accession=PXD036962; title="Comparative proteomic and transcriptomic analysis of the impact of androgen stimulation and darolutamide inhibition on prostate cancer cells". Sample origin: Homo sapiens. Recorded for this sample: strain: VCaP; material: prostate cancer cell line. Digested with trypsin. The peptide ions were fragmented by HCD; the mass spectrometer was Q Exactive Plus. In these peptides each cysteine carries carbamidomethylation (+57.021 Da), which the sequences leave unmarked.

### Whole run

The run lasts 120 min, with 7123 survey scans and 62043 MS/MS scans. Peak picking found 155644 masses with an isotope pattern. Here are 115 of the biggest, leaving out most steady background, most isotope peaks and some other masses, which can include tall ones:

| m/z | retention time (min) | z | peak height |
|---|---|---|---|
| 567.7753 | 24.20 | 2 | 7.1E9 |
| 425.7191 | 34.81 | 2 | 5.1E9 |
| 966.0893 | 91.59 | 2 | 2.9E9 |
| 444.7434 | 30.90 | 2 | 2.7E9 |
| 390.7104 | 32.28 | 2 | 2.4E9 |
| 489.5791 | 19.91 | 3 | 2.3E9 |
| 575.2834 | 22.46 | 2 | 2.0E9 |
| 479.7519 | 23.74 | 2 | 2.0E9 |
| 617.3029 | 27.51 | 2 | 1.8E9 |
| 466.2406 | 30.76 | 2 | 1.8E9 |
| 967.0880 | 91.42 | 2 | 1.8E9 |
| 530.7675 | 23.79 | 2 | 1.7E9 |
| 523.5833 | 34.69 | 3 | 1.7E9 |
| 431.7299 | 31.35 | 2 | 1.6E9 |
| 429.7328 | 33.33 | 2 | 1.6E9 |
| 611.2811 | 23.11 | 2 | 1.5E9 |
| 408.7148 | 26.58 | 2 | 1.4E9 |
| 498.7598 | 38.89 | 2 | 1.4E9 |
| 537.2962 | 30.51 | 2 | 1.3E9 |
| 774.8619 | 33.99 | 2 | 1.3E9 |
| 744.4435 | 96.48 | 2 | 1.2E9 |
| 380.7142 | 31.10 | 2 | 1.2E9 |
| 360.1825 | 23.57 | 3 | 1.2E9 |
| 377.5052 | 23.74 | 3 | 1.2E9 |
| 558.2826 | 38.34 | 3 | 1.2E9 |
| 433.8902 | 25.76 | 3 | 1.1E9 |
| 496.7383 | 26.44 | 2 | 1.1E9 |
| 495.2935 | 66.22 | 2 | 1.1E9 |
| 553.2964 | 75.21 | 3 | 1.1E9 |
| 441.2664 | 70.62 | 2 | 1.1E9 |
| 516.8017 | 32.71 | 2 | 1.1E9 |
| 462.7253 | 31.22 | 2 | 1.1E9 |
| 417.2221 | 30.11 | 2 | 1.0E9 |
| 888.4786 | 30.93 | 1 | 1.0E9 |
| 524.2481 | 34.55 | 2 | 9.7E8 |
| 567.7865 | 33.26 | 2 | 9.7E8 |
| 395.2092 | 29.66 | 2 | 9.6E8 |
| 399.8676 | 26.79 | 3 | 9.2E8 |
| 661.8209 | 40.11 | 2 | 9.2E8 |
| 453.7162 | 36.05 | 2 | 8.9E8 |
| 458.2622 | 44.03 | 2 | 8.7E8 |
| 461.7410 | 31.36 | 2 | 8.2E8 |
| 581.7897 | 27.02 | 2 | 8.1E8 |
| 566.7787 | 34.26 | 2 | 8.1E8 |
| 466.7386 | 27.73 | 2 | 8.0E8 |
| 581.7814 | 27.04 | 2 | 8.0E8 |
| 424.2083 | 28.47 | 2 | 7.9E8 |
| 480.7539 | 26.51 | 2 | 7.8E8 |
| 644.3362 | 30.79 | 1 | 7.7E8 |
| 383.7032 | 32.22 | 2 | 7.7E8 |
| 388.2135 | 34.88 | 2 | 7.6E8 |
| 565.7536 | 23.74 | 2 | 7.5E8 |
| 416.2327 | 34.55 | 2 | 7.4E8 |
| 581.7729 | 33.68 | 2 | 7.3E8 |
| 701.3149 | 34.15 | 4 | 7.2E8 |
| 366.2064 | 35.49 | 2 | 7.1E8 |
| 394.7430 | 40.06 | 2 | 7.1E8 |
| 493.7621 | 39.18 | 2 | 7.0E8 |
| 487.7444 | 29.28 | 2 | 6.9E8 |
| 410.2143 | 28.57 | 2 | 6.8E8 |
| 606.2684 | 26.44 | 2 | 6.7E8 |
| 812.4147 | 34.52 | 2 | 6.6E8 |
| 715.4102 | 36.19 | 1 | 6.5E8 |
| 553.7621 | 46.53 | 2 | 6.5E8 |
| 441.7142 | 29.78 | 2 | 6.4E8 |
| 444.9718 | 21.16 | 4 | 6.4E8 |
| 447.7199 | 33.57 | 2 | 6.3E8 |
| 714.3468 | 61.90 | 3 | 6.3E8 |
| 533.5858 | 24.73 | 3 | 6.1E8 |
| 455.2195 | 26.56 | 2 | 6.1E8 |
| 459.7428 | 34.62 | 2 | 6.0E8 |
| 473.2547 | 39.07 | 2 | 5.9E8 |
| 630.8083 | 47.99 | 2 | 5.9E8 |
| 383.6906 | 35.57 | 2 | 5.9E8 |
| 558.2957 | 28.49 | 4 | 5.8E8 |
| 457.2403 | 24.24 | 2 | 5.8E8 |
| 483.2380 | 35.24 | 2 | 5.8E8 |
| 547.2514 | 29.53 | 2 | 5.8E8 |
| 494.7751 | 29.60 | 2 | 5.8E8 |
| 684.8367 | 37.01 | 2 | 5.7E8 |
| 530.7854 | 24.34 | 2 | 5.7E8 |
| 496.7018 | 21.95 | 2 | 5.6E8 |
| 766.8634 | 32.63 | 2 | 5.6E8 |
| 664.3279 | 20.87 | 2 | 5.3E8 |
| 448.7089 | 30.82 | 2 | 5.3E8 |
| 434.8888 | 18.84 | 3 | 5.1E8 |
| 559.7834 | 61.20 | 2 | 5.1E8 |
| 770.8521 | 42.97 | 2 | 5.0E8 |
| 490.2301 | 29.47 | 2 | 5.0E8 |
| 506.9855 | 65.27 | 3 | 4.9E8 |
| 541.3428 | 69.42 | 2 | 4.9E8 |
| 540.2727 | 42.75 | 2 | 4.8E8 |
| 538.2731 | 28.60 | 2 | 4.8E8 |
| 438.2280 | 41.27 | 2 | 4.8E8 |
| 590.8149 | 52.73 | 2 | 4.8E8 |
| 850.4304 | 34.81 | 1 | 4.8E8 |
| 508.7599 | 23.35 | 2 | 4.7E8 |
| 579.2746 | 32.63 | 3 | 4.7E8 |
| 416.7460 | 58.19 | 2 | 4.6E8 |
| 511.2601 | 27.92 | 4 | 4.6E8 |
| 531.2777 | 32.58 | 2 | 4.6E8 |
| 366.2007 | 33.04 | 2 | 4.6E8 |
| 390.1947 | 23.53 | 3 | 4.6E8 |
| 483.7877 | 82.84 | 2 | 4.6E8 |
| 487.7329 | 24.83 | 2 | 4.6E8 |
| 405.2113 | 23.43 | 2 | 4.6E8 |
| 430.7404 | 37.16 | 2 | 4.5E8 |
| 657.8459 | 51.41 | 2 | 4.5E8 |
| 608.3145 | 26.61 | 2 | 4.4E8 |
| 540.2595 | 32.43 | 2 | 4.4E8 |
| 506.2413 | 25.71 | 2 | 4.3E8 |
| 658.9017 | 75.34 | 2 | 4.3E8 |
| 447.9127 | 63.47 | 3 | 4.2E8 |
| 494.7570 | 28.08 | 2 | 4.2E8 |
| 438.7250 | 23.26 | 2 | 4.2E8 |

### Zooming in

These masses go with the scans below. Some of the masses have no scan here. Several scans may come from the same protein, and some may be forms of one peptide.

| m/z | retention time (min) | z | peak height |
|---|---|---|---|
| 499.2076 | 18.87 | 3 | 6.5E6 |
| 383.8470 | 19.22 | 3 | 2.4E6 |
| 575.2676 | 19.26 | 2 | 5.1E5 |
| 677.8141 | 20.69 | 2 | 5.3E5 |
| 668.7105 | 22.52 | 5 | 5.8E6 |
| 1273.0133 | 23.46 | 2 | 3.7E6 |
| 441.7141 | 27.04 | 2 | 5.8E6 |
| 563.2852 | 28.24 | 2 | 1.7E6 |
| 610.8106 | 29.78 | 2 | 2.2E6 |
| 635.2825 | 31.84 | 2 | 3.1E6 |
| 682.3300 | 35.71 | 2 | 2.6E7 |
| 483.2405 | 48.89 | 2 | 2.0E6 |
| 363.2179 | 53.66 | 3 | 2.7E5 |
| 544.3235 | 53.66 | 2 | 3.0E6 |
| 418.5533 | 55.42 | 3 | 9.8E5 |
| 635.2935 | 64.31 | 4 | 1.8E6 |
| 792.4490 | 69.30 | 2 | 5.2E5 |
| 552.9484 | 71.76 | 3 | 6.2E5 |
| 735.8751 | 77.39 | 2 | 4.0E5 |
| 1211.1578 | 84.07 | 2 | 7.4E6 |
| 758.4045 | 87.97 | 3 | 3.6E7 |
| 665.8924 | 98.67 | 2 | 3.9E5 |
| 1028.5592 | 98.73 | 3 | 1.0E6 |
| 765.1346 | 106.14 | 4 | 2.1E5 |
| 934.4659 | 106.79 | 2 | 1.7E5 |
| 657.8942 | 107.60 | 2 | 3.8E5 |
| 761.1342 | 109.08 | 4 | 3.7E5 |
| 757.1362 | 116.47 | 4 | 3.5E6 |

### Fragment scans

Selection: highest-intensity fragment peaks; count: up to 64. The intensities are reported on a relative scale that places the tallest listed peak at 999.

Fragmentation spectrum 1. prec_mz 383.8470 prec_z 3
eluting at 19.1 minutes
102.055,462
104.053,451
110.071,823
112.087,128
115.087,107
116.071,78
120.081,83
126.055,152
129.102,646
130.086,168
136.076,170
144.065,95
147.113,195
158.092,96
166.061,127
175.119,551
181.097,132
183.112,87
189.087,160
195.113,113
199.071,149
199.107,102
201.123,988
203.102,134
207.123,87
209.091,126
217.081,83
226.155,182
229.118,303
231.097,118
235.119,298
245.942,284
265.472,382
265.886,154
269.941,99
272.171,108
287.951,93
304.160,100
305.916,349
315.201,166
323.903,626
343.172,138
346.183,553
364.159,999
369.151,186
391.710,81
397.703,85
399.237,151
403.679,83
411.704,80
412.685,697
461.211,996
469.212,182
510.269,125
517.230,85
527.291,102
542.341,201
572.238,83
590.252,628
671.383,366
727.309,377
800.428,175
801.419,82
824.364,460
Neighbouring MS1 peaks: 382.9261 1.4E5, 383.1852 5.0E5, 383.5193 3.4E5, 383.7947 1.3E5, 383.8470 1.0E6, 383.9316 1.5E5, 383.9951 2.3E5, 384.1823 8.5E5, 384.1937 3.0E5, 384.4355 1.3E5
Annotated peaks: 102.055 is immonium E; 110.071 is immonium H; 112.087 is immonium R-NH3; 158.092 is y1-NH3+; 175.119 is y1+; 195.113 is internal PP; 201.123 is a2+; 207.123 is internal PH-CO; 229.118 is b2+; 235.119 is internal PH; 346.183 is y3+; 364.159 is y6++; 403.679 is y7-H2O++; 412.685 is y7++; 461.211 is y4+; 572.238 is y5-H2O+; 590.252 is y5+; 727.309 is y6+; 824.364 is y7+
Best match: VEPPHEN[+0.9840]GNR
ID confidence: 0.95
Not ruled out: none
From: Serine/threonine-protein phosphatase 6 regulatory subunit 2 (PPP6R2, O75170)

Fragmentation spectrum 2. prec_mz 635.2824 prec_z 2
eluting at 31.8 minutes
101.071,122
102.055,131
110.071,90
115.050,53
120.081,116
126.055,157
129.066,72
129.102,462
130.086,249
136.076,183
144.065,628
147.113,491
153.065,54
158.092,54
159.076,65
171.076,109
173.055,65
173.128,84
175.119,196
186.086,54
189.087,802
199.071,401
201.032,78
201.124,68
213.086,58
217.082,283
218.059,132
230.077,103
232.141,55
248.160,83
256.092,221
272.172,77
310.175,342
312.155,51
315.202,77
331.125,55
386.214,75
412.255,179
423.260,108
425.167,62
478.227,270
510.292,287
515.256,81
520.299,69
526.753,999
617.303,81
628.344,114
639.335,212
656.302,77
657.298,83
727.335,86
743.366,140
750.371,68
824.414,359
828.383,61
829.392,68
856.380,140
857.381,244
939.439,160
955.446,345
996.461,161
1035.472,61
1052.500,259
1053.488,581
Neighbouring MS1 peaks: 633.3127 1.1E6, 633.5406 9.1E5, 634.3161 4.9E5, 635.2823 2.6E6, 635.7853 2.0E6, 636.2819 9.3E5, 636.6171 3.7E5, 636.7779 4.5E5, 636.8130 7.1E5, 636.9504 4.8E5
Annotated peaks: 101.071 is immonium Q; 102.055 is immonium E; 115.050 is internal GG; 129.102 is y1-H2O+; 130.086 is y1-NH3+; 136.076 is immonium Y; 147.113 is y1+; 158.092 is internal GQ-CO; 159.076 is internal TG; 173.055 is internal GD; 173.128 is internal SL-CO; 186.086 is internal GQ; 189.087 is a2+; 199.071 is b2-H2O+; 201.124 is internal SL; 217.082 is b2+; 230.077 is internal GGD; 256.092 is b3-H2O+; 310.175 is y2+; 331.125 is b4+; 423.260 is y3+; 510.292 is y4+; 639.335 is y5+; 750.371 is y6-NH3+; 824.414 is y7+; 939.439 is y8+; 996.461 is y9+; 1035.472 is y10-H2O+; 1053.488 is y10+
Best match: DTGGDGQESLYK
ID confidence: 0.99
Not ruled out: none
From: Rab GTPase-activating protein 1-like (RABGAP1L, Q5R372)

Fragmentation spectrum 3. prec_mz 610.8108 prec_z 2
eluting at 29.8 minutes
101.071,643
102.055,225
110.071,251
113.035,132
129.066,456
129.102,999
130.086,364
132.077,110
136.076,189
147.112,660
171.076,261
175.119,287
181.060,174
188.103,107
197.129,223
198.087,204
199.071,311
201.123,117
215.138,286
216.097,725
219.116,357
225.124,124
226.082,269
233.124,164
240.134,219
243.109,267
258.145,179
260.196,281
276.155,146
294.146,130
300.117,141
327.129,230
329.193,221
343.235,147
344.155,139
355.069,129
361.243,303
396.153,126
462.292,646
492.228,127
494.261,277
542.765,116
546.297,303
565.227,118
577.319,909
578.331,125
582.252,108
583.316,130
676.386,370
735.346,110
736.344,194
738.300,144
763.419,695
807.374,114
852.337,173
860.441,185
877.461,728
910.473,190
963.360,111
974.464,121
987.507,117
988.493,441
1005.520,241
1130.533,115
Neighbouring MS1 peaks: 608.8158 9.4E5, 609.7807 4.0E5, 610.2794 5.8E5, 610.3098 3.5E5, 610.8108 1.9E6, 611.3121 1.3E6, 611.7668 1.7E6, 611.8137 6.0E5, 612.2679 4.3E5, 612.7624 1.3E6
Annotated peaks: 101.071 is immonium Q; 129.102 is y1-H2O+; 130.086 is y1-NH3+; 147.112 is y1+; 188.103 is a2+; 197.129 is internal TL-H2O; 198.087 is b2-H2O+; 199.071 is b2-NH3+; 215.138 is internal TL; 216.097 is b2+; 243.109 is internal NQ; 260.196 is y2+; 327.129 is b3-NH3+; 343.235 is y3-H2O+; 344.155 is b3+; 361.243 is y3+; 462.292 is y4+; 494.261 is y9-H2O++; 577.319 is y5+; 676.386 is y6+; 763.419 is y7+; 860.441 is y8-NH3+; 877.461 is y8+; 987.507 is y9-H2O+; 988.493 is y9-NH3+; 1005.520 is y9+
Best match: TNQNSVDTTLK
ID confidence: 0.99
Not ruled out: none
From: Protein zyg-11 homolog B (ZYG11B, Q9C0D3)

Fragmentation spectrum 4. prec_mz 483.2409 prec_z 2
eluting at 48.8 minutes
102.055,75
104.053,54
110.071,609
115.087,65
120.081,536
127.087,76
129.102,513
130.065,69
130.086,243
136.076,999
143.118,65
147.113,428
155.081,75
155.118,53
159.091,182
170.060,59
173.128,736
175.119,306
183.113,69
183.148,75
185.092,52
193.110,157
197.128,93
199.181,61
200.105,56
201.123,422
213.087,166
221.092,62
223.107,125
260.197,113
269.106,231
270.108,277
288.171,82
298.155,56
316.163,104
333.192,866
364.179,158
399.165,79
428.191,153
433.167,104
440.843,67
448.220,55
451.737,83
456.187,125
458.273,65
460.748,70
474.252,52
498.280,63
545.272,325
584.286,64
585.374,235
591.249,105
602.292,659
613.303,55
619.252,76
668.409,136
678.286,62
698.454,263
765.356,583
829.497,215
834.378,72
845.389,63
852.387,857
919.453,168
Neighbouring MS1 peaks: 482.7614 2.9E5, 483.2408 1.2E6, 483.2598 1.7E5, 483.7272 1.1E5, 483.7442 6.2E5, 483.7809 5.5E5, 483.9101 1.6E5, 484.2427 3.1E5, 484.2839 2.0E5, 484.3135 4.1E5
Annotated peaks: 127.087 is internal GP-CO; 129.102 is y1-H2O+; 130.086 is y1-NH3+; 136.076 is immonium Y; 147.113 is y1+; 155.081 is internal GP; 159.091 is immonium W; 173.128 is a2+; 183.113 is b2-H2O+; 185.092 is internal PD-CO; 201.123 is b2+; 213.087 is internal PD; 221.092 is internal YG; 270.108 is internal GPD; 316.163 is y2-NH3+; 333.192 is y2+; 399.165 is internal PDW; 448.220 is y3+; 456.187 is internal GPDW; 545.272 is y4+; 584.286 is y5-H2O+; 602.292 is y5+; 765.356 is y6+; 834.378 is y7-H2O+; 852.387 is y7+
Best match: ISYGPDWK
ID confidence: 0.99
Not ruled out: none
From: Beta-hexosaminidase subunit alpha (HEXA, P06865)

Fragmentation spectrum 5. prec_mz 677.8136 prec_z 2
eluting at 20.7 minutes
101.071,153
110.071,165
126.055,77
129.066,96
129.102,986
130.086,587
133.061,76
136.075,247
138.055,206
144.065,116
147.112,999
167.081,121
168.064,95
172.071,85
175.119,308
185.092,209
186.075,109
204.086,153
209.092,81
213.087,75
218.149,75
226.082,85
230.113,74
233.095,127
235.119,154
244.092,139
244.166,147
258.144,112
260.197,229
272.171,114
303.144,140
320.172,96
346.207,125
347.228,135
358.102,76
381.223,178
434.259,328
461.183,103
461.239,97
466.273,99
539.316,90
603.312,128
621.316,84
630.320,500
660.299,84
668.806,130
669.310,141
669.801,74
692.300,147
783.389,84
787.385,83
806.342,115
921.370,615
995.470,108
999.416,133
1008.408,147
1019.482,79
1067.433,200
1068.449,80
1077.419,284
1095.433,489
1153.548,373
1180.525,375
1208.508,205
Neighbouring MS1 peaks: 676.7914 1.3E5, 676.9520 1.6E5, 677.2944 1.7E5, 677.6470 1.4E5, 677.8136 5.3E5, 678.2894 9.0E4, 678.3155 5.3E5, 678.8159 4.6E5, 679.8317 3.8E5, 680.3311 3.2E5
Annotated peaks: 129.102 is y1-H2O+; 130.086 is y1-NH3+; 136.075 is immonium Y; 147.112 is y1+; 226.082 is internal NE-H2O; 244.092 is internal NE; 260.197 is y2+; 303.144 is b2-NH3+; 320.172 is b2+; 347.228 is y3+; 434.259 is y4+; 461.183 is b7++; 668.806 is precursor-H2O++; 669.310 is precursor-H2O++ isotope; 692.300 is b5+; 806.342 is b6+; 921.370 is b7+; 1008.408 is b8+; 1067.433 is a9+; 1077.419 is b9-H2O+; 1095.433 is b9+; 1180.525 is a10+; 1208.508 is b10+
Best match: YRNEENDSSLK
ID confidence: 0.99
Not ruled out: none
From: PWWP domain-containing protein 2A (PWWP2A, Q96N64)

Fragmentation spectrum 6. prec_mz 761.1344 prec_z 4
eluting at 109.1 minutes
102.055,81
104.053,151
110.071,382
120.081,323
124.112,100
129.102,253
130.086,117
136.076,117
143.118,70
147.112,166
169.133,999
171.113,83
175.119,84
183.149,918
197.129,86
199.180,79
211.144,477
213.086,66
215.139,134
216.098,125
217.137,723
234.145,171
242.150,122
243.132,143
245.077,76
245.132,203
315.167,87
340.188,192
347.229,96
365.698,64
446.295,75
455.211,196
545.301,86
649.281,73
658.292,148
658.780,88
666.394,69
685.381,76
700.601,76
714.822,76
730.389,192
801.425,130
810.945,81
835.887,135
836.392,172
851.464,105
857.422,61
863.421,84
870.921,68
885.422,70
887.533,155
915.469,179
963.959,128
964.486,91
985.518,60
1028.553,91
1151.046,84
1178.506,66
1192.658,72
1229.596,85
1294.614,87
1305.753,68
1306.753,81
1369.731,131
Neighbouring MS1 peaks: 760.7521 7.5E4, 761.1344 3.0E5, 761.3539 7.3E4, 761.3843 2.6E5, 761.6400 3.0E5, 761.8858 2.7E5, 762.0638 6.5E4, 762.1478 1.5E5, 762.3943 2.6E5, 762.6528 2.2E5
Annotated peaks: 102.055 is immonium E; 104.053 is immonium M; 110.071 is immonium H; 120.081 is immonium F; 129.102 is y1-H2O+; 130.086 is y1-NH3+; 147.112 is y1+; 215.139 is y4-NH3++; 217.137 is a2+; 234.145 is y2+; 245.132 is b2+; 340.188 is internal PLE; 347.229 is y3+; 365.698 is y6++; 446.295 is y4+; 455.211 is internal PLED; 666.394 is y6-CH4SO+; 685.381 is y12++; 730.389 is y6+; 801.425 is y7+; 915.469 is y8+; 1028.553 is y9+; 1192.658 is y11-CH4SO+; 1229.596 is y21++; 1305.753 is y12-CH4SO+; 1306.753 is y12-CH4SO+ isotope; 1369.731 is y12+
Best match: IMPLEDMNEFTTHILEVINAHM[+15.9949]VLSK
ID confidence: 0.90
Not ruled out: none
From: Replication protein A 32 kDa subunit (RPA2, P15927)

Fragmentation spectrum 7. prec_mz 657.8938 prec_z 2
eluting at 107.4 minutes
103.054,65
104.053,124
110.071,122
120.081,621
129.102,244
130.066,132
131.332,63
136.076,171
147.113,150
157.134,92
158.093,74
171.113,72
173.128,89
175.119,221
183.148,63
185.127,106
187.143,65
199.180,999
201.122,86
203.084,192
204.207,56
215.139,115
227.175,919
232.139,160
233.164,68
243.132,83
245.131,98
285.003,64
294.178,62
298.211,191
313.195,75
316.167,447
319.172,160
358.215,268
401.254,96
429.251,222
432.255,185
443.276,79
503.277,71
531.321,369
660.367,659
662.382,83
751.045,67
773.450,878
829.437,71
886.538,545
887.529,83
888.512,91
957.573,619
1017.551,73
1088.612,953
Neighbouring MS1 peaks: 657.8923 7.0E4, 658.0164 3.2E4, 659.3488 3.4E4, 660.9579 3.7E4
Annotated peaks: 104.053 is immonium M; 157.134 is internal AL-CO; 158.093 is y1-NH3+; 173.128 is internal LS-CO; 175.119 is y1+; 185.127 is internal AL; 199.180 is a2+; 201.122 is internal LS; 203.084 is internal MA; 215.139 is internal LE-CO; 227.175 is b2+; 232.139 is y2+; 243.132 is internal LE; 245.131 is internal LM; 298.211 is internal ALL; 316.167 is internal LMA; 319.172 is y3+; 358.215 is b3+; 401.254 is a4+; 429.251 is b4+; 432.255 is y4+; 531.321 is y5+; 660.367 is y6+; 773.450 is y7+; 886.538 is y8+; 957.573 is y9+; 1088.612 is y10+
Best match: ILMALLEVLSGR
ID confidence: 0.99
Not ruled out: none
From: Calmin (CLMN, Q96JQ2)

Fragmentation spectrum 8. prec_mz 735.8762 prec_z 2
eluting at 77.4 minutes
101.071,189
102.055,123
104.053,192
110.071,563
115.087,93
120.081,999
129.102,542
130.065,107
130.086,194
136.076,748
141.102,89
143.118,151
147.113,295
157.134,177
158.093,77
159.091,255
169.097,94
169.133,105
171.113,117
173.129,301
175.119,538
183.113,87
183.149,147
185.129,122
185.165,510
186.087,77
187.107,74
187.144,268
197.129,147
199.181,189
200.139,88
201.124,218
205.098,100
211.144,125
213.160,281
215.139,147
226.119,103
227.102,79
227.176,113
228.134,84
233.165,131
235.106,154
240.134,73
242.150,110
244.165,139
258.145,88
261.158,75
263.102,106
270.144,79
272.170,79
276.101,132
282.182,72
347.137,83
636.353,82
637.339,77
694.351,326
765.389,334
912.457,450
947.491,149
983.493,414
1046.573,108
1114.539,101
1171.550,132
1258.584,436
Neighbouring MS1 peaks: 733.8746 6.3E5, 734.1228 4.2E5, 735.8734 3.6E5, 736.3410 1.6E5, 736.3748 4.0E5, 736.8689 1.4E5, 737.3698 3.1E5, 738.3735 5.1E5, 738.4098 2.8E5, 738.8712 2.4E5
Annotated peaks: 102.055 is immonium E; 104.053 is immonium M; 120.081 is immonium F; 158.093 is y1-NH3+; 175.119 is y1+; 185.165 is a2+; 213.160 is b2+; 240.134 is internal LSG-H2O; 258.145 is internal LSG; 276.101 is internal SGM; 282.182 is b3-H2O+; 347.137 is internal SGMA; 694.351 is y6+; 765.389 is y7+; 912.457 is y8+; 983.493 is y9+; 1114.539 is y10+; 1171.550 is y11+; 1258.584 is y12+
Best match: VLSGMAFAGFVSER
ID confidence: 0.99
Not ruled out: none
From: Myotubularin-related protein 13 (SBF2, Q86WG5)

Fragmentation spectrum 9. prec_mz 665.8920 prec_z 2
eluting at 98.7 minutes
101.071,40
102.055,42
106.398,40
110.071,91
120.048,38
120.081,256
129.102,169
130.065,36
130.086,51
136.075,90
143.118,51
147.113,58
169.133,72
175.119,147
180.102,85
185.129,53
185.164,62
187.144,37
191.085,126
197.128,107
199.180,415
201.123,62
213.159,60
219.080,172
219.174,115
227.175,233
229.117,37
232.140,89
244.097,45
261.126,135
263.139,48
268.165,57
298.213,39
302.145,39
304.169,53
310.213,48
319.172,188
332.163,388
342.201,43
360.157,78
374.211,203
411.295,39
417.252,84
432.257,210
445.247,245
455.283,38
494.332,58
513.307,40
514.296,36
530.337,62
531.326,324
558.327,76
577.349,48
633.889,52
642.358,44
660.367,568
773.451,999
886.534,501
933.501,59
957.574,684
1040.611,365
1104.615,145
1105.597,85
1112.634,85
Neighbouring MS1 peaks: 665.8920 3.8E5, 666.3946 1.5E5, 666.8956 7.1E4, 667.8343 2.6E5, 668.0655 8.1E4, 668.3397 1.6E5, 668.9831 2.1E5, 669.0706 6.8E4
Compared with scan 7, this peptide measures about 16.00 Da heavier. Recurring here: scan 7's y2+, y3+, y4+, y5+, y6+, y7+, y8+ and y9+. Shifted by that mass: that scan's b3+ to 374.211, b4+ to 445.247, y10+ to 1104.615.
Annotated peaks: 102.055 is immonium E; 175.119 is y1+; 185.129 is internal AL; 185.164 is internal VL-CO; 191.085 is internal M[+15.9949]A-CO; 199.180 is a2+; 201.123 is internal LS; 213.159 is internal VL; 219.080 is internal M[+15.9949]A; 227.175 is b2+; 229.117 is internal EV; 232.140 is y2+; 261.126 is internal LM[+15.9949]; 298.213 is internal ALL; 302.145 is y3-NH3+; 310.213 is b3-CH4SO+; 319.172 is y3+; 332.163 is internal LM[+15.9949]A; 342.201 is internal LEV; 374.211 is b3+; 417.252 is a4+; 432.257 is y4+; 445.247 is b4+; 455.283 is internal LLEV; 494.332 is b5-CH4SO+; 514.296 is y5-NH3+; 530.337 is a5+; 531.326 is y5+; 558.327 is b5+; 633.889 is precursor-CH4SO++; 642.358 is y6-H2O+; 660.367 is y6+; 773.451 is y7+; 886.534 is y8+; 957.574 is y9+; 1040.611 is y10-CH4SO+; 1104.615 is y10+
Best match: ILM[+15.9949]ALLEVLSGR
ID confidence: 0.99
Not ruled out: none
From: Calmin (CLMN, Q96JQ2)

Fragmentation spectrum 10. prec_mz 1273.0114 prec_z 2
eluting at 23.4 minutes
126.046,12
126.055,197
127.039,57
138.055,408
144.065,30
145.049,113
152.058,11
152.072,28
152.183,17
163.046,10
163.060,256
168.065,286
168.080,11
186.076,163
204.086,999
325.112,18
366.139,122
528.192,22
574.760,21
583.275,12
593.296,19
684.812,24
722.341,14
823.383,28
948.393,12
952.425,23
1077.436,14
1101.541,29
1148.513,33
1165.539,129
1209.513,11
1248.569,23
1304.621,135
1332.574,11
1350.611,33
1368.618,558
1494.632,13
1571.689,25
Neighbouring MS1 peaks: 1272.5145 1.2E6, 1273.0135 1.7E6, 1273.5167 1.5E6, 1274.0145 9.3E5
Annotated peaks: 138.055 is oxonium HexNAc fragment; 144.065 is oxonium HexNAc fragment; 168.065 is oxonium HexNAc-2H2O; 186.076 is oxonium HexNAc-H2O; 204.086 is oxonium HexNAc; 366.139 is oxonium HexHexNAc; 528.192 is oxonium Hex2HexNAc; 583.275 is Y0++; 593.296 is y5+; 684.812 is Y1++; 722.341 is y6+; 823.383 is y7+; 948.393 is b8+; 952.425 is y8+; 1165.539 is Y0+; 1368.618 is Y1+; 1571.689 is Y2+
Best match: VN[+1378.4757]ETEM[+15.9949]DIAK selected as M+1
ID confidence: 0.90
Not ruled out: none
From: Protein CREG1 (CREG1, O75629)

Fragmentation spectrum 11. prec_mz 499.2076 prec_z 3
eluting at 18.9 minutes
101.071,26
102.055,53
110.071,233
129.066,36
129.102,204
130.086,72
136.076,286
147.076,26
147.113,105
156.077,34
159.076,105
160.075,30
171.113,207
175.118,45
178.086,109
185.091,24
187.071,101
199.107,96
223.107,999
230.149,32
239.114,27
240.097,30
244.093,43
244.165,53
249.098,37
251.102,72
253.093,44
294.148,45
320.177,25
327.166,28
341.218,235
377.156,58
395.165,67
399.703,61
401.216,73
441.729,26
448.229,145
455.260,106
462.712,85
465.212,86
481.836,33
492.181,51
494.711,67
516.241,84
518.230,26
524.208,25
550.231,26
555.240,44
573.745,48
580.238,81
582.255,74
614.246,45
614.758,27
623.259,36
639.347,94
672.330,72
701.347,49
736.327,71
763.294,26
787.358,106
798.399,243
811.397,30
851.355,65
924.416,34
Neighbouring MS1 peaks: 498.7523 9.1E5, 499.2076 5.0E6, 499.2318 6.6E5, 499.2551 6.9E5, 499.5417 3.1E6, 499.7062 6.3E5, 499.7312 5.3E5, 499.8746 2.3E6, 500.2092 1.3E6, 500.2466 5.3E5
Annotated peaks: 101.071 is immonium Q; 102.055 is immonium E; 110.071 is immonium H; 129.102 is y1-H2O+; 130.086 is y1-NH3+; 136.076 is immonium Y; 147.113 is y1+; 223.107 is a2+; 230.149 is y2-CH4SO+; 251.102 is b2+; 253.093 is internal HN[+0.9840]; 294.148 is y2+; 377.156 is internal EQH-H2O; 395.165 is internal EQH; 401.216 is y4-CH4SO+; 462.712 is y9-CH4SO++; 465.212 is y4+; 494.711 is y9++; 516.241 is y5-CH4SO+; 550.231 is y10-NH3++; 580.238 is y5+; 623.259 is y11++; 672.330 is y7-CH4SO+; 736.327 is y7+; 787.358 is y8-CH4SO+; 851.355 is y8+; 924.416 is y9-CH4SO+
Best match: SYEQHN[+0.9840]GVDGNM[+15.9949]K
ID confidence: 0.99
Not ruled out: none
From: Metastasis-associated protein MTA1 (MTA1, Q13330)

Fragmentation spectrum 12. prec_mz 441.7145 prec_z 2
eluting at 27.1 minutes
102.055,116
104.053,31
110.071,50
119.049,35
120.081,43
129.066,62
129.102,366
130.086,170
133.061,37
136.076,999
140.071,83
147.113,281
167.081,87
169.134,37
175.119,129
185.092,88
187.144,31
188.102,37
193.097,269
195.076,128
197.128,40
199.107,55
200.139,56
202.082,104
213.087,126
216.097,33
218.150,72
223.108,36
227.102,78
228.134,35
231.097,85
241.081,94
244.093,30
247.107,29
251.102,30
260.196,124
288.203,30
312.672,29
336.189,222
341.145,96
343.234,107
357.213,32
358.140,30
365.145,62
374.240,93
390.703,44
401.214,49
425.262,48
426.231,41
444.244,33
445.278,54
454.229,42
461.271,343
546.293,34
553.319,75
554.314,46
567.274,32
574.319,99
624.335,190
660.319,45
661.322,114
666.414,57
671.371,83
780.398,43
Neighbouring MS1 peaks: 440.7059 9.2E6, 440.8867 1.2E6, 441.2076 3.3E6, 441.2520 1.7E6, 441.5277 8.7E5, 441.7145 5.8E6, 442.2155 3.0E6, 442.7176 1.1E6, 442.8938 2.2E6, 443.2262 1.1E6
Annotated peaks: 102.055 is a1+; 129.102 is y1-H2O+; 130.086 is y1-NH3+; 136.076 is immonium Y; 147.113 is y1+; 200.139 is internal NL-CO; 202.082 is internal SN; 223.108 is internal YS-CO; 228.134 is internal NL; 231.097 is a2+; 241.081 is b2-H2O+; 251.102 is internal YS; 260.196 is y2+; 312.672 is y5++; 357.213 is y3-NH3+; 365.145 is internal YSN; 374.240 is y3+; 444.244 is y4-NH3+; 461.271 is y4+; 624.335 is y5+
Best match: EEYSNLK
ID confidence: 0.99
Not ruled out: none
From: Attractin (ATRN, O75882)

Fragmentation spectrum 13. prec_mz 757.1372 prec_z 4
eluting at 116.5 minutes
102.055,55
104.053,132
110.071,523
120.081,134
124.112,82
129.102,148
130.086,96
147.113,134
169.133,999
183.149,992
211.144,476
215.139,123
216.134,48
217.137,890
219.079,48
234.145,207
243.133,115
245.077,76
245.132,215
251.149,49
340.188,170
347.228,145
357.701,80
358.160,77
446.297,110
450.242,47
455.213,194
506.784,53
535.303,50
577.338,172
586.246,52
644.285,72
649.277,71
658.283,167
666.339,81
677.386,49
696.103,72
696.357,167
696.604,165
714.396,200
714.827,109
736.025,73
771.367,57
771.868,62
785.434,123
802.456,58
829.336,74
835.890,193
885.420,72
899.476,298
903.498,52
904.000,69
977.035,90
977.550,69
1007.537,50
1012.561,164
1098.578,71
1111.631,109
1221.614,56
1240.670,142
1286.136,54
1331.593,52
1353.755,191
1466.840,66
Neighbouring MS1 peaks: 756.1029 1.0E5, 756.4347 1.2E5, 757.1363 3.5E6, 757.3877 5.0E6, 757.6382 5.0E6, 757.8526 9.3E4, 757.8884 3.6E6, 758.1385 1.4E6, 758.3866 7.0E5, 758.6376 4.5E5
Compared with scan 6, the neutral mass is about 15.99 Da lighter. Recurring here: scan 6's b2+, y1+, y2+, y3+ and y4+. Moved by the same mass, divided by the ion's charge: that scan's y6+ to 714.396, y6++ to 357.701, y7+ to 785.434, y8+ to 899.476, y9+ to 1012.561.
Annotated peaks: 102.055 is immonium E; 104.053 is immonium M; 110.071 is immonium H; 120.081 is immonium F; 129.102 is y1-H2O+; 130.086 is y1-NH3+; 147.113 is y1+; 183.149 is internal PL-CO; 211.144 is internal PL; 215.139 is y4-NH3++; 216.134 is y2-H2O+; 217.137 is a2+; 234.145 is y2+; 243.133 is internal LE; 245.077 is internal ED; 245.132 is b2+; 251.149 is internal HI; 340.188 is internal PLE; 347.228 is y3+; 357.701 is y6++; 358.160 is internal LED; 446.297 is y4+; 450.242 is y8++; 455.213 is internal PLED; 506.784 is y9++; 535.303 is y14+++; 577.338 is y5+; 677.386 is y12++; 696.103 is y24++++; 696.357 is y24++++ isotope; 696.604 is y24++++ 2nd isotope; 714.396 is y6+; 785.434 is y7+; 802.456 is y14++; 899.476 is y8+; 903.498 is y16++; 904.000 is y16++ isotope; 977.035 is y17++; 1012.561 is y9+; 1098.578 is y19++; 1111.631 is y10+; 1221.614 is y21++; 1240.670 is y11+; 1286.136 is y22++; 1353.755 is y12+; 1466.840 is y13+
Best match: IMPLEDMNEFTTHILEVINAHMVLSK
ID confidence: 0.99
Not ruled out: none
From: Replication protein A 32 kDa subunit (RPA2, P15927)

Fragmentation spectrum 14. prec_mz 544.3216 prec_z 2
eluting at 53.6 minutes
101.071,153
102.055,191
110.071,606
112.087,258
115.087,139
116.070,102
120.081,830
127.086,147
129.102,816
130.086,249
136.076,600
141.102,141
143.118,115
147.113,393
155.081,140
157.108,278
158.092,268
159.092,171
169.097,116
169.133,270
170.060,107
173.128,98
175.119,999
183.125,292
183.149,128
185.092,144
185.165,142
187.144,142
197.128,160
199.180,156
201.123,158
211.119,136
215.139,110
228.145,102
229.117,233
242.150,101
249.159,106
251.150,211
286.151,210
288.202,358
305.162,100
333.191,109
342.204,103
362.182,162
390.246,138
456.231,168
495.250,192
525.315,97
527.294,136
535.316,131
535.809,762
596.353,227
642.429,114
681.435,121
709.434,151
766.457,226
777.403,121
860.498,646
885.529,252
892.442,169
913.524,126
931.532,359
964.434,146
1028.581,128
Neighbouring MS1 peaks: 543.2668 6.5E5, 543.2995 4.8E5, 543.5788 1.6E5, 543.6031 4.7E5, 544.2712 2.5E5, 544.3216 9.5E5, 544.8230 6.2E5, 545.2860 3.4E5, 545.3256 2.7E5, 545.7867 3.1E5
Annotated peaks: 112.087 is immonium R-NH3; 120.081 is immonium F; 157.108 is y1-H2O+; 158.092 is y1-NH3+; 175.119 is y1+; 211.119 is b2-NH3+; 228.145 is b2+; 242.150 is internal ALG; 305.162 is y2-NH3+; 362.182 is y3-NH3+; 525.315 is b5+; 535.316 is precursor-H2O++; 535.809 is precursor-NH3++; 596.353 is b6+; 709.434 is b7+; 766.457 is b8+; 860.498 is y8+; 885.529 is a9+; 913.524 is b9+; 931.532 is y9+
Best match: RAPSIALGFR
ID confidence: 0.99
Not ruled out: none
From: Major facilitator superfamily domain-containing protein 10 (MFSD10, Q14728)

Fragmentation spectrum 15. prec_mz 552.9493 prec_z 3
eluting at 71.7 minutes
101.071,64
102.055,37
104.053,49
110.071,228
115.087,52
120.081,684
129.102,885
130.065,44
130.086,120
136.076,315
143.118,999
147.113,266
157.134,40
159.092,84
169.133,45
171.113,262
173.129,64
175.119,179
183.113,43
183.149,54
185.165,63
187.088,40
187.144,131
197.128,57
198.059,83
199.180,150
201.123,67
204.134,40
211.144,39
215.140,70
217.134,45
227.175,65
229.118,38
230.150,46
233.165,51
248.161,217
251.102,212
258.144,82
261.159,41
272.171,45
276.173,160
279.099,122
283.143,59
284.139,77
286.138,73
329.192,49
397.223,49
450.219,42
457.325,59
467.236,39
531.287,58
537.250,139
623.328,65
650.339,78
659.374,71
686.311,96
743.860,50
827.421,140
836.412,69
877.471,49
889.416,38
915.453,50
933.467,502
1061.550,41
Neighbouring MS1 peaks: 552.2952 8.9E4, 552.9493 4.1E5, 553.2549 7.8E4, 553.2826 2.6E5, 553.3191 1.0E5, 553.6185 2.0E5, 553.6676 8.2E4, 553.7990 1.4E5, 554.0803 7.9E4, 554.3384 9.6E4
Annotated peaks: 120.081 is immonium F; 129.102 is y1-H2O+; 130.086 is y1-NH3+; 136.076 is immonium Y; 143.118 is a2+; 147.113 is y1+; 159.092 is immonium W; 171.113 is b2+; 173.129 is internal LS-CO; 183.113 is internal LS-H2O; 201.123 is internal LS; 229.118 is internal LD; 230.150 is y2-H2O+; 248.161 is y2+; 251.102 is internal DY-CO; 258.144 is a3+; 279.099 is internal DY; 284.139 is internal PW; 286.138 is b3+; 397.223 is internal PWL; 450.219 is y4+; 467.236 is y8++; 531.287 is y9++; 537.250 is y5+; 650.339 is y6+; 686.311 is internal PWLSSD; 743.860 is y12++; 836.412 is y7+; 915.453 is y8-H2O+; 933.467 is y8+; 1061.550 is y9+
Best match: GLDYFKPWLSSDTK
ID confidence: 0.99
Not ruled out: none
From: Cytoplasmic dynein 2 heavy chain 1 (DYNC2H1, Q8NCM8)

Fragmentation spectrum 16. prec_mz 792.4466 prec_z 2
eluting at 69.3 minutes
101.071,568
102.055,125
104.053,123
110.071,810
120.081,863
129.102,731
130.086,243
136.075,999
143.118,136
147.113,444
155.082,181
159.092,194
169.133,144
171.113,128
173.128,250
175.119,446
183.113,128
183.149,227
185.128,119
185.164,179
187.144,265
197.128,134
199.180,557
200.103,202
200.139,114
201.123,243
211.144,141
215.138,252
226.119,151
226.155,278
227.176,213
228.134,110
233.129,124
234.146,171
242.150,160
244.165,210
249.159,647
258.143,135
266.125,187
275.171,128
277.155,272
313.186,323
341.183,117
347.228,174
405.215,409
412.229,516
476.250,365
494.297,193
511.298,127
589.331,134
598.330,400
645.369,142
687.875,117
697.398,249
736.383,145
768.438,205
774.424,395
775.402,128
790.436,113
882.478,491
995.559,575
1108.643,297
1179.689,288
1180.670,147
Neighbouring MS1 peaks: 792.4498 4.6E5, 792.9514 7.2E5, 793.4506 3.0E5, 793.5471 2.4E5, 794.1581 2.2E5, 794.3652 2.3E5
Annotated peaks: 101.071 is immonium Q; 110.071 is immonium H; 129.102 is y1-H2O+; 130.086 is y1-NH3+; 136.075 is immonium Y; 143.118 is internal AV-CO; 147.113 is y1+; 171.113 is internal AV; 185.128 is internal AL; 199.180 is internal LL-CO; 200.103 is internal QA; 200.139 is internal LN-CO; 227.176 is internal LL; 228.134 is internal LN; 242.150 is internal LQ; 249.159 is a2+; 258.143 is y2-NH3+; 266.125 is internal HQ; 275.171 is y2+; 277.155 is b2+; 313.186 is internal LQA; 405.215 is b3+; 412.229 is y3+; 476.250 is b4+; 511.298 is y4+; 589.331 is b5+; 598.330 is y5+; 645.369 is y12-H2O++; 697.398 is y6+; 768.438 is y7+; 882.478 is y8+; 995.559 is y9+; 1108.643 is y10+; 1179.689 is y11+
Best match: YLQALLNAVSVHQK
ID confidence: 0.99
Not ruled out: none
From: Myotubularin-related protein 13 (SBF2, Q86WG5)

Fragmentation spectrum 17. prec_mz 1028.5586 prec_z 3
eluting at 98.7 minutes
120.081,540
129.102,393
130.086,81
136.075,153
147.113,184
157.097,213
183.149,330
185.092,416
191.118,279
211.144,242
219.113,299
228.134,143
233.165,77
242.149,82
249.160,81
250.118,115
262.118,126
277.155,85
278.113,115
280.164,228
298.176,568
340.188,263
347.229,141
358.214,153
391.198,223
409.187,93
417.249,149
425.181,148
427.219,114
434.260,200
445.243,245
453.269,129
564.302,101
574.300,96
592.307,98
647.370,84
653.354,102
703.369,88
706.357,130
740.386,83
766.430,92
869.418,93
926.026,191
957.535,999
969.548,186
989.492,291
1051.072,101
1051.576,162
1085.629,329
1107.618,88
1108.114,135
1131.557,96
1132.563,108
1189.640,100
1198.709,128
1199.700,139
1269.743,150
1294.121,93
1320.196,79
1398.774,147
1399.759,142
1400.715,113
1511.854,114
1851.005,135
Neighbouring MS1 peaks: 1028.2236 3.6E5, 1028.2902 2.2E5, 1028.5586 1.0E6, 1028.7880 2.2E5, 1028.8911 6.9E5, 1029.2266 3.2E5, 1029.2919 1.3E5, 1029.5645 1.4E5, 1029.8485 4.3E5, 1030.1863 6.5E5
Annotated peaks: 120.081 is immonium F; 129.102 is y1-H2O+; 130.086 is y1-NH3+; 136.075 is immonium Y; 147.113 is y1+; 157.097 is a2+; 183.149 is internal PI-CO; 185.092 is b2+; 211.144 is internal PI; 249.160 is internal YL-CO; 250.118 is internal NY-CO; 262.118 is internal FN; 277.155 is internal YL; 278.113 is internal NY; 280.164 is b3-H2O+; 298.176 is b3+; 340.188 is internal PLE; 347.229 is y3+; 358.214 is internal PIF; 391.198 is internal NYL; 409.187 is internal FFN; 417.249 is a4+; 425.181 is internal FNY; 427.219 is internal SPLE; 434.260 is y4+; 445.243 is b4+; 453.269 is internal PLEI; 574.300 is b5-H2O+; 592.307 is b5+; 647.370 is y6+; 653.354 is internal PLEIEA; 706.357 is b6+; 869.418 is b7+; 926.026 is y17++; 957.535 is y9+; 969.548 is y18++; 1051.072 is y19++; 1051.576 is y19++ isotope; 1085.629 is y10+; 1107.618 is y20++; 1108.114 is y20++ isotope; 1198.709 is y11+; 1269.743 is y12+
Best match: SPIFFNYLYSPLEIEALKPNVNVSSLK selected as M+1
ID confidence: 0.99
Not ruled out: none
From: Myotubularin-related protein 13 (SBF2, Q86WG5)

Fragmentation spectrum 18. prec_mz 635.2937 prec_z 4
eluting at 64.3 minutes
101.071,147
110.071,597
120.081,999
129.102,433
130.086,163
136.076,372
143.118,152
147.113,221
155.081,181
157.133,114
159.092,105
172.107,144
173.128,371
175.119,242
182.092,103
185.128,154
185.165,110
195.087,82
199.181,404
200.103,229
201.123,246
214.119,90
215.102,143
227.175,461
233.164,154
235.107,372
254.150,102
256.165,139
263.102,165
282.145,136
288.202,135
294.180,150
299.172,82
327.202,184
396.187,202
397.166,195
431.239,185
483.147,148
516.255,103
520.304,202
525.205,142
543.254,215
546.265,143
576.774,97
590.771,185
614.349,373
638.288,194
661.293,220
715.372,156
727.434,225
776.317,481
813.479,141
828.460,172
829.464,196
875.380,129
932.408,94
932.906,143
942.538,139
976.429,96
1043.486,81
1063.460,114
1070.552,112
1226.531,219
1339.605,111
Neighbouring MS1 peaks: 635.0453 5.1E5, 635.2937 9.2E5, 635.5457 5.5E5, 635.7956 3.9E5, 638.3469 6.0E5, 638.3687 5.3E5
Annotated peaks: 101.071 is a1+; 110.071 is immonium H; 120.081 is immonium F; 129.102 is y1-H2O+; 130.086 is y1-NH3+; 136.076 is immonium Y; 147.113 is y1+; 172.107 is a2+; 173.128 is internal LS-CO; 182.092 is b2-H2O+; 195.087 is internal GH; 200.103 is b2+; 201.123 is internal LS; 215.102 is internal VD; 235.107 is internal DF-CO; 263.102 is internal DF; 282.145 is b3-NH3+; 294.180 is y2+; 299.172 is b3+; 396.187 is b4-H2O+; 397.166 is b4-NH3+; 431.239 is y3+; 483.147 is internal DDDH; 543.254 is b5-H2O+; 546.265 is y4+; 590.771 is b11-H2O++; 661.293 is y5+; 776.317 is y6+; 875.380 is y7+; 932.408 is y16++; 932.906 is y16++ isotope; 976.429 is y8+; 1043.486 is b10-H2O+; 1063.460 is y9+; 1226.531 is y10+; 1339.605 is y11+
Best match: QAVDFLSNEGHIYSTVDDDHFK selected as M+1
ID confidence: 0.65
Not ruled out: QAVDFLSN[+0.9840]EGHIYSTVDDDHFK, 0.20
Either deamidation, or the instrument picked a heavier isotope.
From: Replication protein A 32 kDa subunit (RPA2, P15927)

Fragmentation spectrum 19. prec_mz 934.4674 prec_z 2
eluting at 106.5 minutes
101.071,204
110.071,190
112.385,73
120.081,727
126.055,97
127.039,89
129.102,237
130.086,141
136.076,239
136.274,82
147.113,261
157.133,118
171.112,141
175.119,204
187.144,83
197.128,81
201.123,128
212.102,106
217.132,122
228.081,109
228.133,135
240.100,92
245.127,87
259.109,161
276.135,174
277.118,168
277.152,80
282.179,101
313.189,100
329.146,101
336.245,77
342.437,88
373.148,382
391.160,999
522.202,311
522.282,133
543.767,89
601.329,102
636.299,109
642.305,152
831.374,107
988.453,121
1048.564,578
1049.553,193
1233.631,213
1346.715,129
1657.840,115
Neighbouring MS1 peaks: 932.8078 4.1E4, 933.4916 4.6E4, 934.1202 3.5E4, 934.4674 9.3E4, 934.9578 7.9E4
Annotated peaks: 101.071 is immonium Q; 120.081 is immonium F; 129.102 is y1-H2O+; 130.086 is y1-NH3+; 147.113 is y1+; 171.112 is internal LG; 259.109 is b2-H2O+; 277.118 is b2+; 277.152 is y2-NH3+; 373.148 is b3-H2O+; 391.160 is b3+; 522.202 is b4+; 522.282 is y4+; 1048.564 is y10+; 1233.631 is y12+; 1346.715 is y13+
Best match: [+27.9949]-FTNMLGQPGSTALDLFK
ID confidence: 0.40
Not ruled out: none
From: Isoform 3 of Pre-mRNA-processing factor 40 homolog A (PRPF40A, O75400-3) (or a close relative), if the peptide is right

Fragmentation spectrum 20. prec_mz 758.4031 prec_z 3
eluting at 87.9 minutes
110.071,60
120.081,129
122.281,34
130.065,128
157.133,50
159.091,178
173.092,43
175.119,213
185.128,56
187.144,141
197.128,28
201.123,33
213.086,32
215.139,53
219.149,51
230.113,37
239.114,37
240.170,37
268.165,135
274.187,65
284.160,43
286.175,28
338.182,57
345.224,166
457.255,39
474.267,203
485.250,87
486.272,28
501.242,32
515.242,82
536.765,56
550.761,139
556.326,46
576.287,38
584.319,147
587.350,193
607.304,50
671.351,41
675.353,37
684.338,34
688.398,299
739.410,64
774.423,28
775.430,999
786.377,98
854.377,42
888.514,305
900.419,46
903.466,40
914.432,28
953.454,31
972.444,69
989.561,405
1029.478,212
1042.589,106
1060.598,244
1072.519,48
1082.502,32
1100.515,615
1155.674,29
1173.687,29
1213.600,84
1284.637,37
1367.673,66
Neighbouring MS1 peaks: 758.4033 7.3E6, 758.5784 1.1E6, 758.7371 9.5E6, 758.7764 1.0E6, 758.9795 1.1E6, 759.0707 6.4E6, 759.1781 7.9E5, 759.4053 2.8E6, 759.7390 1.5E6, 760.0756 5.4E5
Annotated peaks: 110.071 is immonium H; 120.081 is immonium F; 157.133 is internal AL-CO; 159.091 is immonium W; 173.092 is internal AT; 175.119 is y1+; 185.128 is internal AL; 187.144 is internal TI-CO; 197.128 is internal TI-H2O; 201.123 is internal VT; 215.139 is internal TI; 219.149 is a2+; 239.114 is internal TH; 268.165 is internal LAT-H2O; 274.187 is y2+; 286.175 is internal LAT; 338.182 is internal VTH; 345.224 is y3+; 457.255 is a4+; 474.267 is y4+; 485.250 is b4+; 515.242 is b9++; 550.761 is b10++; 556.326 is a5+; 584.319 is b5+; 587.350 is y5+; 607.304 is b11++; 671.351 is b6+; 684.338 is b13-H2O++; 688.398 is y6+; 775.430 is y7+; 786.377 is b7+; 888.514 is y8+; 989.561 is y9+; 1029.478 is b9+; 1042.589 is y10-H2O+; 1060.598 is y10+; 1072.519 is a10+; 1082.502 is b10-H2O+; 1100.515 is b10+; 1155.674 is y11-H2O+; 1173.687 is y11+; 1213.600 is b11+; 1284.637 is b12+; 1367.673 is b13-H2O+
Best match: FVTHVSDWGALATISTLEAVR
ID confidence: 0.99
Not ruled out: none
From: Protein CREG1 (CREG1, O75629)

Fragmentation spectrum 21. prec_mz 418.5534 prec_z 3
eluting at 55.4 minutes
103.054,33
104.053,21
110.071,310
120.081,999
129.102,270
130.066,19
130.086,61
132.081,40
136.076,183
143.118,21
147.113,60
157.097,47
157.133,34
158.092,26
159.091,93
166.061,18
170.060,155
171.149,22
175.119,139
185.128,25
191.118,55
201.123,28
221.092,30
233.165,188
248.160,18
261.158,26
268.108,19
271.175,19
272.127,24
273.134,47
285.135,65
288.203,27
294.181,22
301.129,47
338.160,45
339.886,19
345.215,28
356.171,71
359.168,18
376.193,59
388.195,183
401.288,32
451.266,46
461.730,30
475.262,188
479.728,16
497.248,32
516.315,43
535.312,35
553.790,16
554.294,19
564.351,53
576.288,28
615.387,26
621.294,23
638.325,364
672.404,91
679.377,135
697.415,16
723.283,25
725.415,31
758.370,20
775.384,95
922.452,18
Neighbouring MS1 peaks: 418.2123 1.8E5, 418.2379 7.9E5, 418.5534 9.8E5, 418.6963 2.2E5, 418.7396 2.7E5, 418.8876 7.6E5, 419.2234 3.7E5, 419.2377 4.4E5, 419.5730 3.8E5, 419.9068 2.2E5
Annotated peaks: 110.071 is immonium H; 120.081 is immonium F; 136.076 is immonium Y; 157.133 is internal LA-CO; 158.092 is y1-NH3+; 175.119 is y1+; 185.128 is internal LA; 233.165 is a2+; 261.158 is b2+; 273.134 is internal HY-CO; 285.135 is internal FH; 301.129 is internal HY; 356.171 is internal AFH; 359.168 is y3-NH3+; 376.193 is y3+; 388.195 is y6++; 461.730 is y7++; 475.262 is y4+; 497.248 is y8++; 553.790 is y9++; 554.294 is y9++ isotope; 621.294 is y5-NH3+; 638.325 is y5+; 775.384 is y6+; 922.452 is y7+
Best match: FLAFHYVSNR
ID confidence: 0.99
Not ruled out: none
From: Myotubularin-related protein 13 (SBF2, Q86WG5)

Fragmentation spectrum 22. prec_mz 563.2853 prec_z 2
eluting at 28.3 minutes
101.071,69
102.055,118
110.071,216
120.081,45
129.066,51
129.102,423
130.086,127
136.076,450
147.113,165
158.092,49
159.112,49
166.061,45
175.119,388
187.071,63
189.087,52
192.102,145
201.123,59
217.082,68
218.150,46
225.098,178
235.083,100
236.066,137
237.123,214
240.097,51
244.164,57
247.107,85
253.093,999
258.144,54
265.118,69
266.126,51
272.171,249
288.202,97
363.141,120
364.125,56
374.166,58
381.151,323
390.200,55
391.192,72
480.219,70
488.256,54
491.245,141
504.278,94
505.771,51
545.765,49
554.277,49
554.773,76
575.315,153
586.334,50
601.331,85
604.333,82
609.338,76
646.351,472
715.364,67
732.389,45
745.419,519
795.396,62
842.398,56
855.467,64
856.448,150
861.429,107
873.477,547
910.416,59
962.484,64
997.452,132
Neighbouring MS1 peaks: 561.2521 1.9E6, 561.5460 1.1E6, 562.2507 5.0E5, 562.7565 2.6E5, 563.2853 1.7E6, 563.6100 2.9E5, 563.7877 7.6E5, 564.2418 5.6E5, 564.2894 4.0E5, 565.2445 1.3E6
Annotated peaks: 101.071 is immonium Q; 102.055 is immonium E; 110.071 is immonium H; 158.092 is y1-NH3+; 175.119 is y1+; 189.087 is internal SE-CO; 201.123 is internal LS; 217.082 is internal SE; 225.098 is a2+; 235.083 is b2-H2O+; 253.093 is b2+; 266.126 is internal HQ; 363.141 is b3-H2O+; 364.125 is b3-NH3+; 374.166 is y3-NH3+; 381.151 is b3+; 391.192 is y3+; 480.219 is b4+; 504.278 is y4+; 505.771 is y9++; 554.277 is precursor-H2O++; 554.773 is precursor-NH3++; 575.315 is y5+; 646.351 is y6+; 745.419 is y7+; 855.467 is y8-H2O+; 856.448 is y8-NH3+; 873.477 is y8+
Best match: DHQVAALSER
ID confidence: 0.99
Not ruled out: none
From: E3 ubiquitin-protein ligase Midline-1 (MID1, O15344)

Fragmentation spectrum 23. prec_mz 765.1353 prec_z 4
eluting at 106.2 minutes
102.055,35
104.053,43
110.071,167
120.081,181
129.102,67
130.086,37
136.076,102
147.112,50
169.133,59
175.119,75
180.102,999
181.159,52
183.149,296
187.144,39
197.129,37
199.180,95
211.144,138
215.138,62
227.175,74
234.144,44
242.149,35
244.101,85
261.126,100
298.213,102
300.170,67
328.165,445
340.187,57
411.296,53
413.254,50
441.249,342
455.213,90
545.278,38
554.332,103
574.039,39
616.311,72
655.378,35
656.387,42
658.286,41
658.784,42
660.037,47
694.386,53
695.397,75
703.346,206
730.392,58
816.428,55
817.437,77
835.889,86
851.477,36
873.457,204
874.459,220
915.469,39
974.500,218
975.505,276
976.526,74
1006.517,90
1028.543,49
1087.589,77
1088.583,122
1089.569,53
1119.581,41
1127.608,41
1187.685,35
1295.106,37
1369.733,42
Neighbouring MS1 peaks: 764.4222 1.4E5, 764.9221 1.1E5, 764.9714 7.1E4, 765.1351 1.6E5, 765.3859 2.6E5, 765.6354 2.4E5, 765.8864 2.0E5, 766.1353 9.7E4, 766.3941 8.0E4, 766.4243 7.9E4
Against scan 6, the neutral mass is about 16.00 Da heavier. Shared peaks include scan 6's y1+, y2+, y6+, y8+, y9+ and y12+.
Annotated peaks: 102.055 is immonium E; 104.053 is immonium M; 110.071 is immonium H; 120.081 is immonium F; 129.102 is y1-H2O+; 130.086 is y1-NH3+; 147.112 is y1+; 197.129 is b2-CH4SO+; 215.138 is y4-NH3++; 234.144 is y2+; 261.126 is b2+; 730.392 is y6+; 835.889 is b14-H2O++; 915.469 is y8+; 976.526 is y17-NH3++; 1028.543 is y9+; 1127.608 is y10+; 1369.733 is y12+
Best match: IM[+15.9949]PLEDMNEFTTHILEVINAHM[+15.9949]VLSK
ID confidence: 0.85
Not ruled out: none
From: Replication protein A 32 kDa subunit (RPA2, P15927)

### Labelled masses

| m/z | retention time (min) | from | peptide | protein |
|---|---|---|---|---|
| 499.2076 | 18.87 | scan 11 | SYEQHN[+0.9840]GVDGNM[+15.9949]K | MTA1 |
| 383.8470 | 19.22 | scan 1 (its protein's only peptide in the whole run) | VEPPHEN[+0.9840]GNR | PPP6R2 (rests on one peptide) |
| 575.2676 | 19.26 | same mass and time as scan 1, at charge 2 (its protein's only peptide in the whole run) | VEPPHEN[+0.9840]GNR | PPP6R2 (rests on one peptide) |
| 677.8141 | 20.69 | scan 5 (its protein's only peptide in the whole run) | YRNEENDSSLK | PWWP2A (rests on one peptide) |
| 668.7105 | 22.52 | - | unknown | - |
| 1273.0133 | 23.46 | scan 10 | VN[+1378.4757]ETEM[+15.9949]DIAK selected as M+1 | CREG1 |
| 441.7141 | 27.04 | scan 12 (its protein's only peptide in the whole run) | EEYSNLK | ATRN (rests on one peptide) |
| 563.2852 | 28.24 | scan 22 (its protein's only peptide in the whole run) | DHQVAALSER | MID1 (rests on one peptide) |
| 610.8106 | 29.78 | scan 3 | TNQNSVDTTLK | ZYG11B |
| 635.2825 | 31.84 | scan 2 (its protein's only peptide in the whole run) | DTGGDGQESLYK | RABGAP1L (rests on one peptide) |
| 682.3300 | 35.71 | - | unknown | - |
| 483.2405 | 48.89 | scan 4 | ISYGPDWK | HEXA |
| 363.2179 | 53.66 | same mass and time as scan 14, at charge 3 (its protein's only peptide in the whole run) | RAPSIALGFR | MFSD10 (rests on one peptide) |
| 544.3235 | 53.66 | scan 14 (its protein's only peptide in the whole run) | RAPSIALGFR | MFSD10 (rests on one peptide) |
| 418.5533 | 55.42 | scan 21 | FLAFHYVSNR | SBF2 |
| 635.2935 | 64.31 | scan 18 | QAVDFLSNEGHIYSTVDDDHFK selected as M+1 (uncertain) | RPA2 |
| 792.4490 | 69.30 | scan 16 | YLQALLNAVSVHQK | SBF2 |
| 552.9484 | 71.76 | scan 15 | GLDYFKPWLSSDTK | DYNC2H1 |
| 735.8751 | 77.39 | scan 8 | VLSGMAFAGFVSER | SBF2 |
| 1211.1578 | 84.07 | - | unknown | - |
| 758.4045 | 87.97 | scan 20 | FVTHVSDWGALATISTLEAVR | CREG1 |
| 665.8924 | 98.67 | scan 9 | ILM[+15.9949]ALLEVLSGR | CLMN |
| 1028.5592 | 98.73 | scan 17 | SPIFFNYLYSPLEIEALKPNVNVSSLK selected as M+1 | SBF2 |
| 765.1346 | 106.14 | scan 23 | IM[+15.9949]PLEDMNEFTTHILEVINAHM[+15.9949]VLSK | RPA2 |
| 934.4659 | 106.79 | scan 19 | [+27.9949]-FTNMLGQPGSTALDLFK (only a guess) | PRPF40A (or a close relative), if the peptide is right |
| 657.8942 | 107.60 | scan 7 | ILMALLEVLSGR | CLMN |
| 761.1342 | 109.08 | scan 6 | IMPLEDMNEFTTHILEVINAHM[+15.9949]VLSK | RPA2 |
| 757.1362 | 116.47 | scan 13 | IMPLEDMNEFTTHILEVINAHMVLSK | RPA2 |

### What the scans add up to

- Scans 6, 13, 18 and 23: 2 peptides of Replication protein A 32 kDa subunit (RPA2, P15927). These scans cover residues 146-171 and 244-265 of its 270 residues.
- Scans 8, 16, 17 and 21: 4 peptides of Myotubularin-related protein 13 (SBF2, Q86WG5). These scans cover residues 407-420, 1234-1247, 1499-1508 and 1552-1578 of its 1849 residues.
- Scans 10 and 20: 2 peptides of Protein CREG1 (CREG1, O75629). These scans cover residues 61-81 and 159-168 of its 220 residues.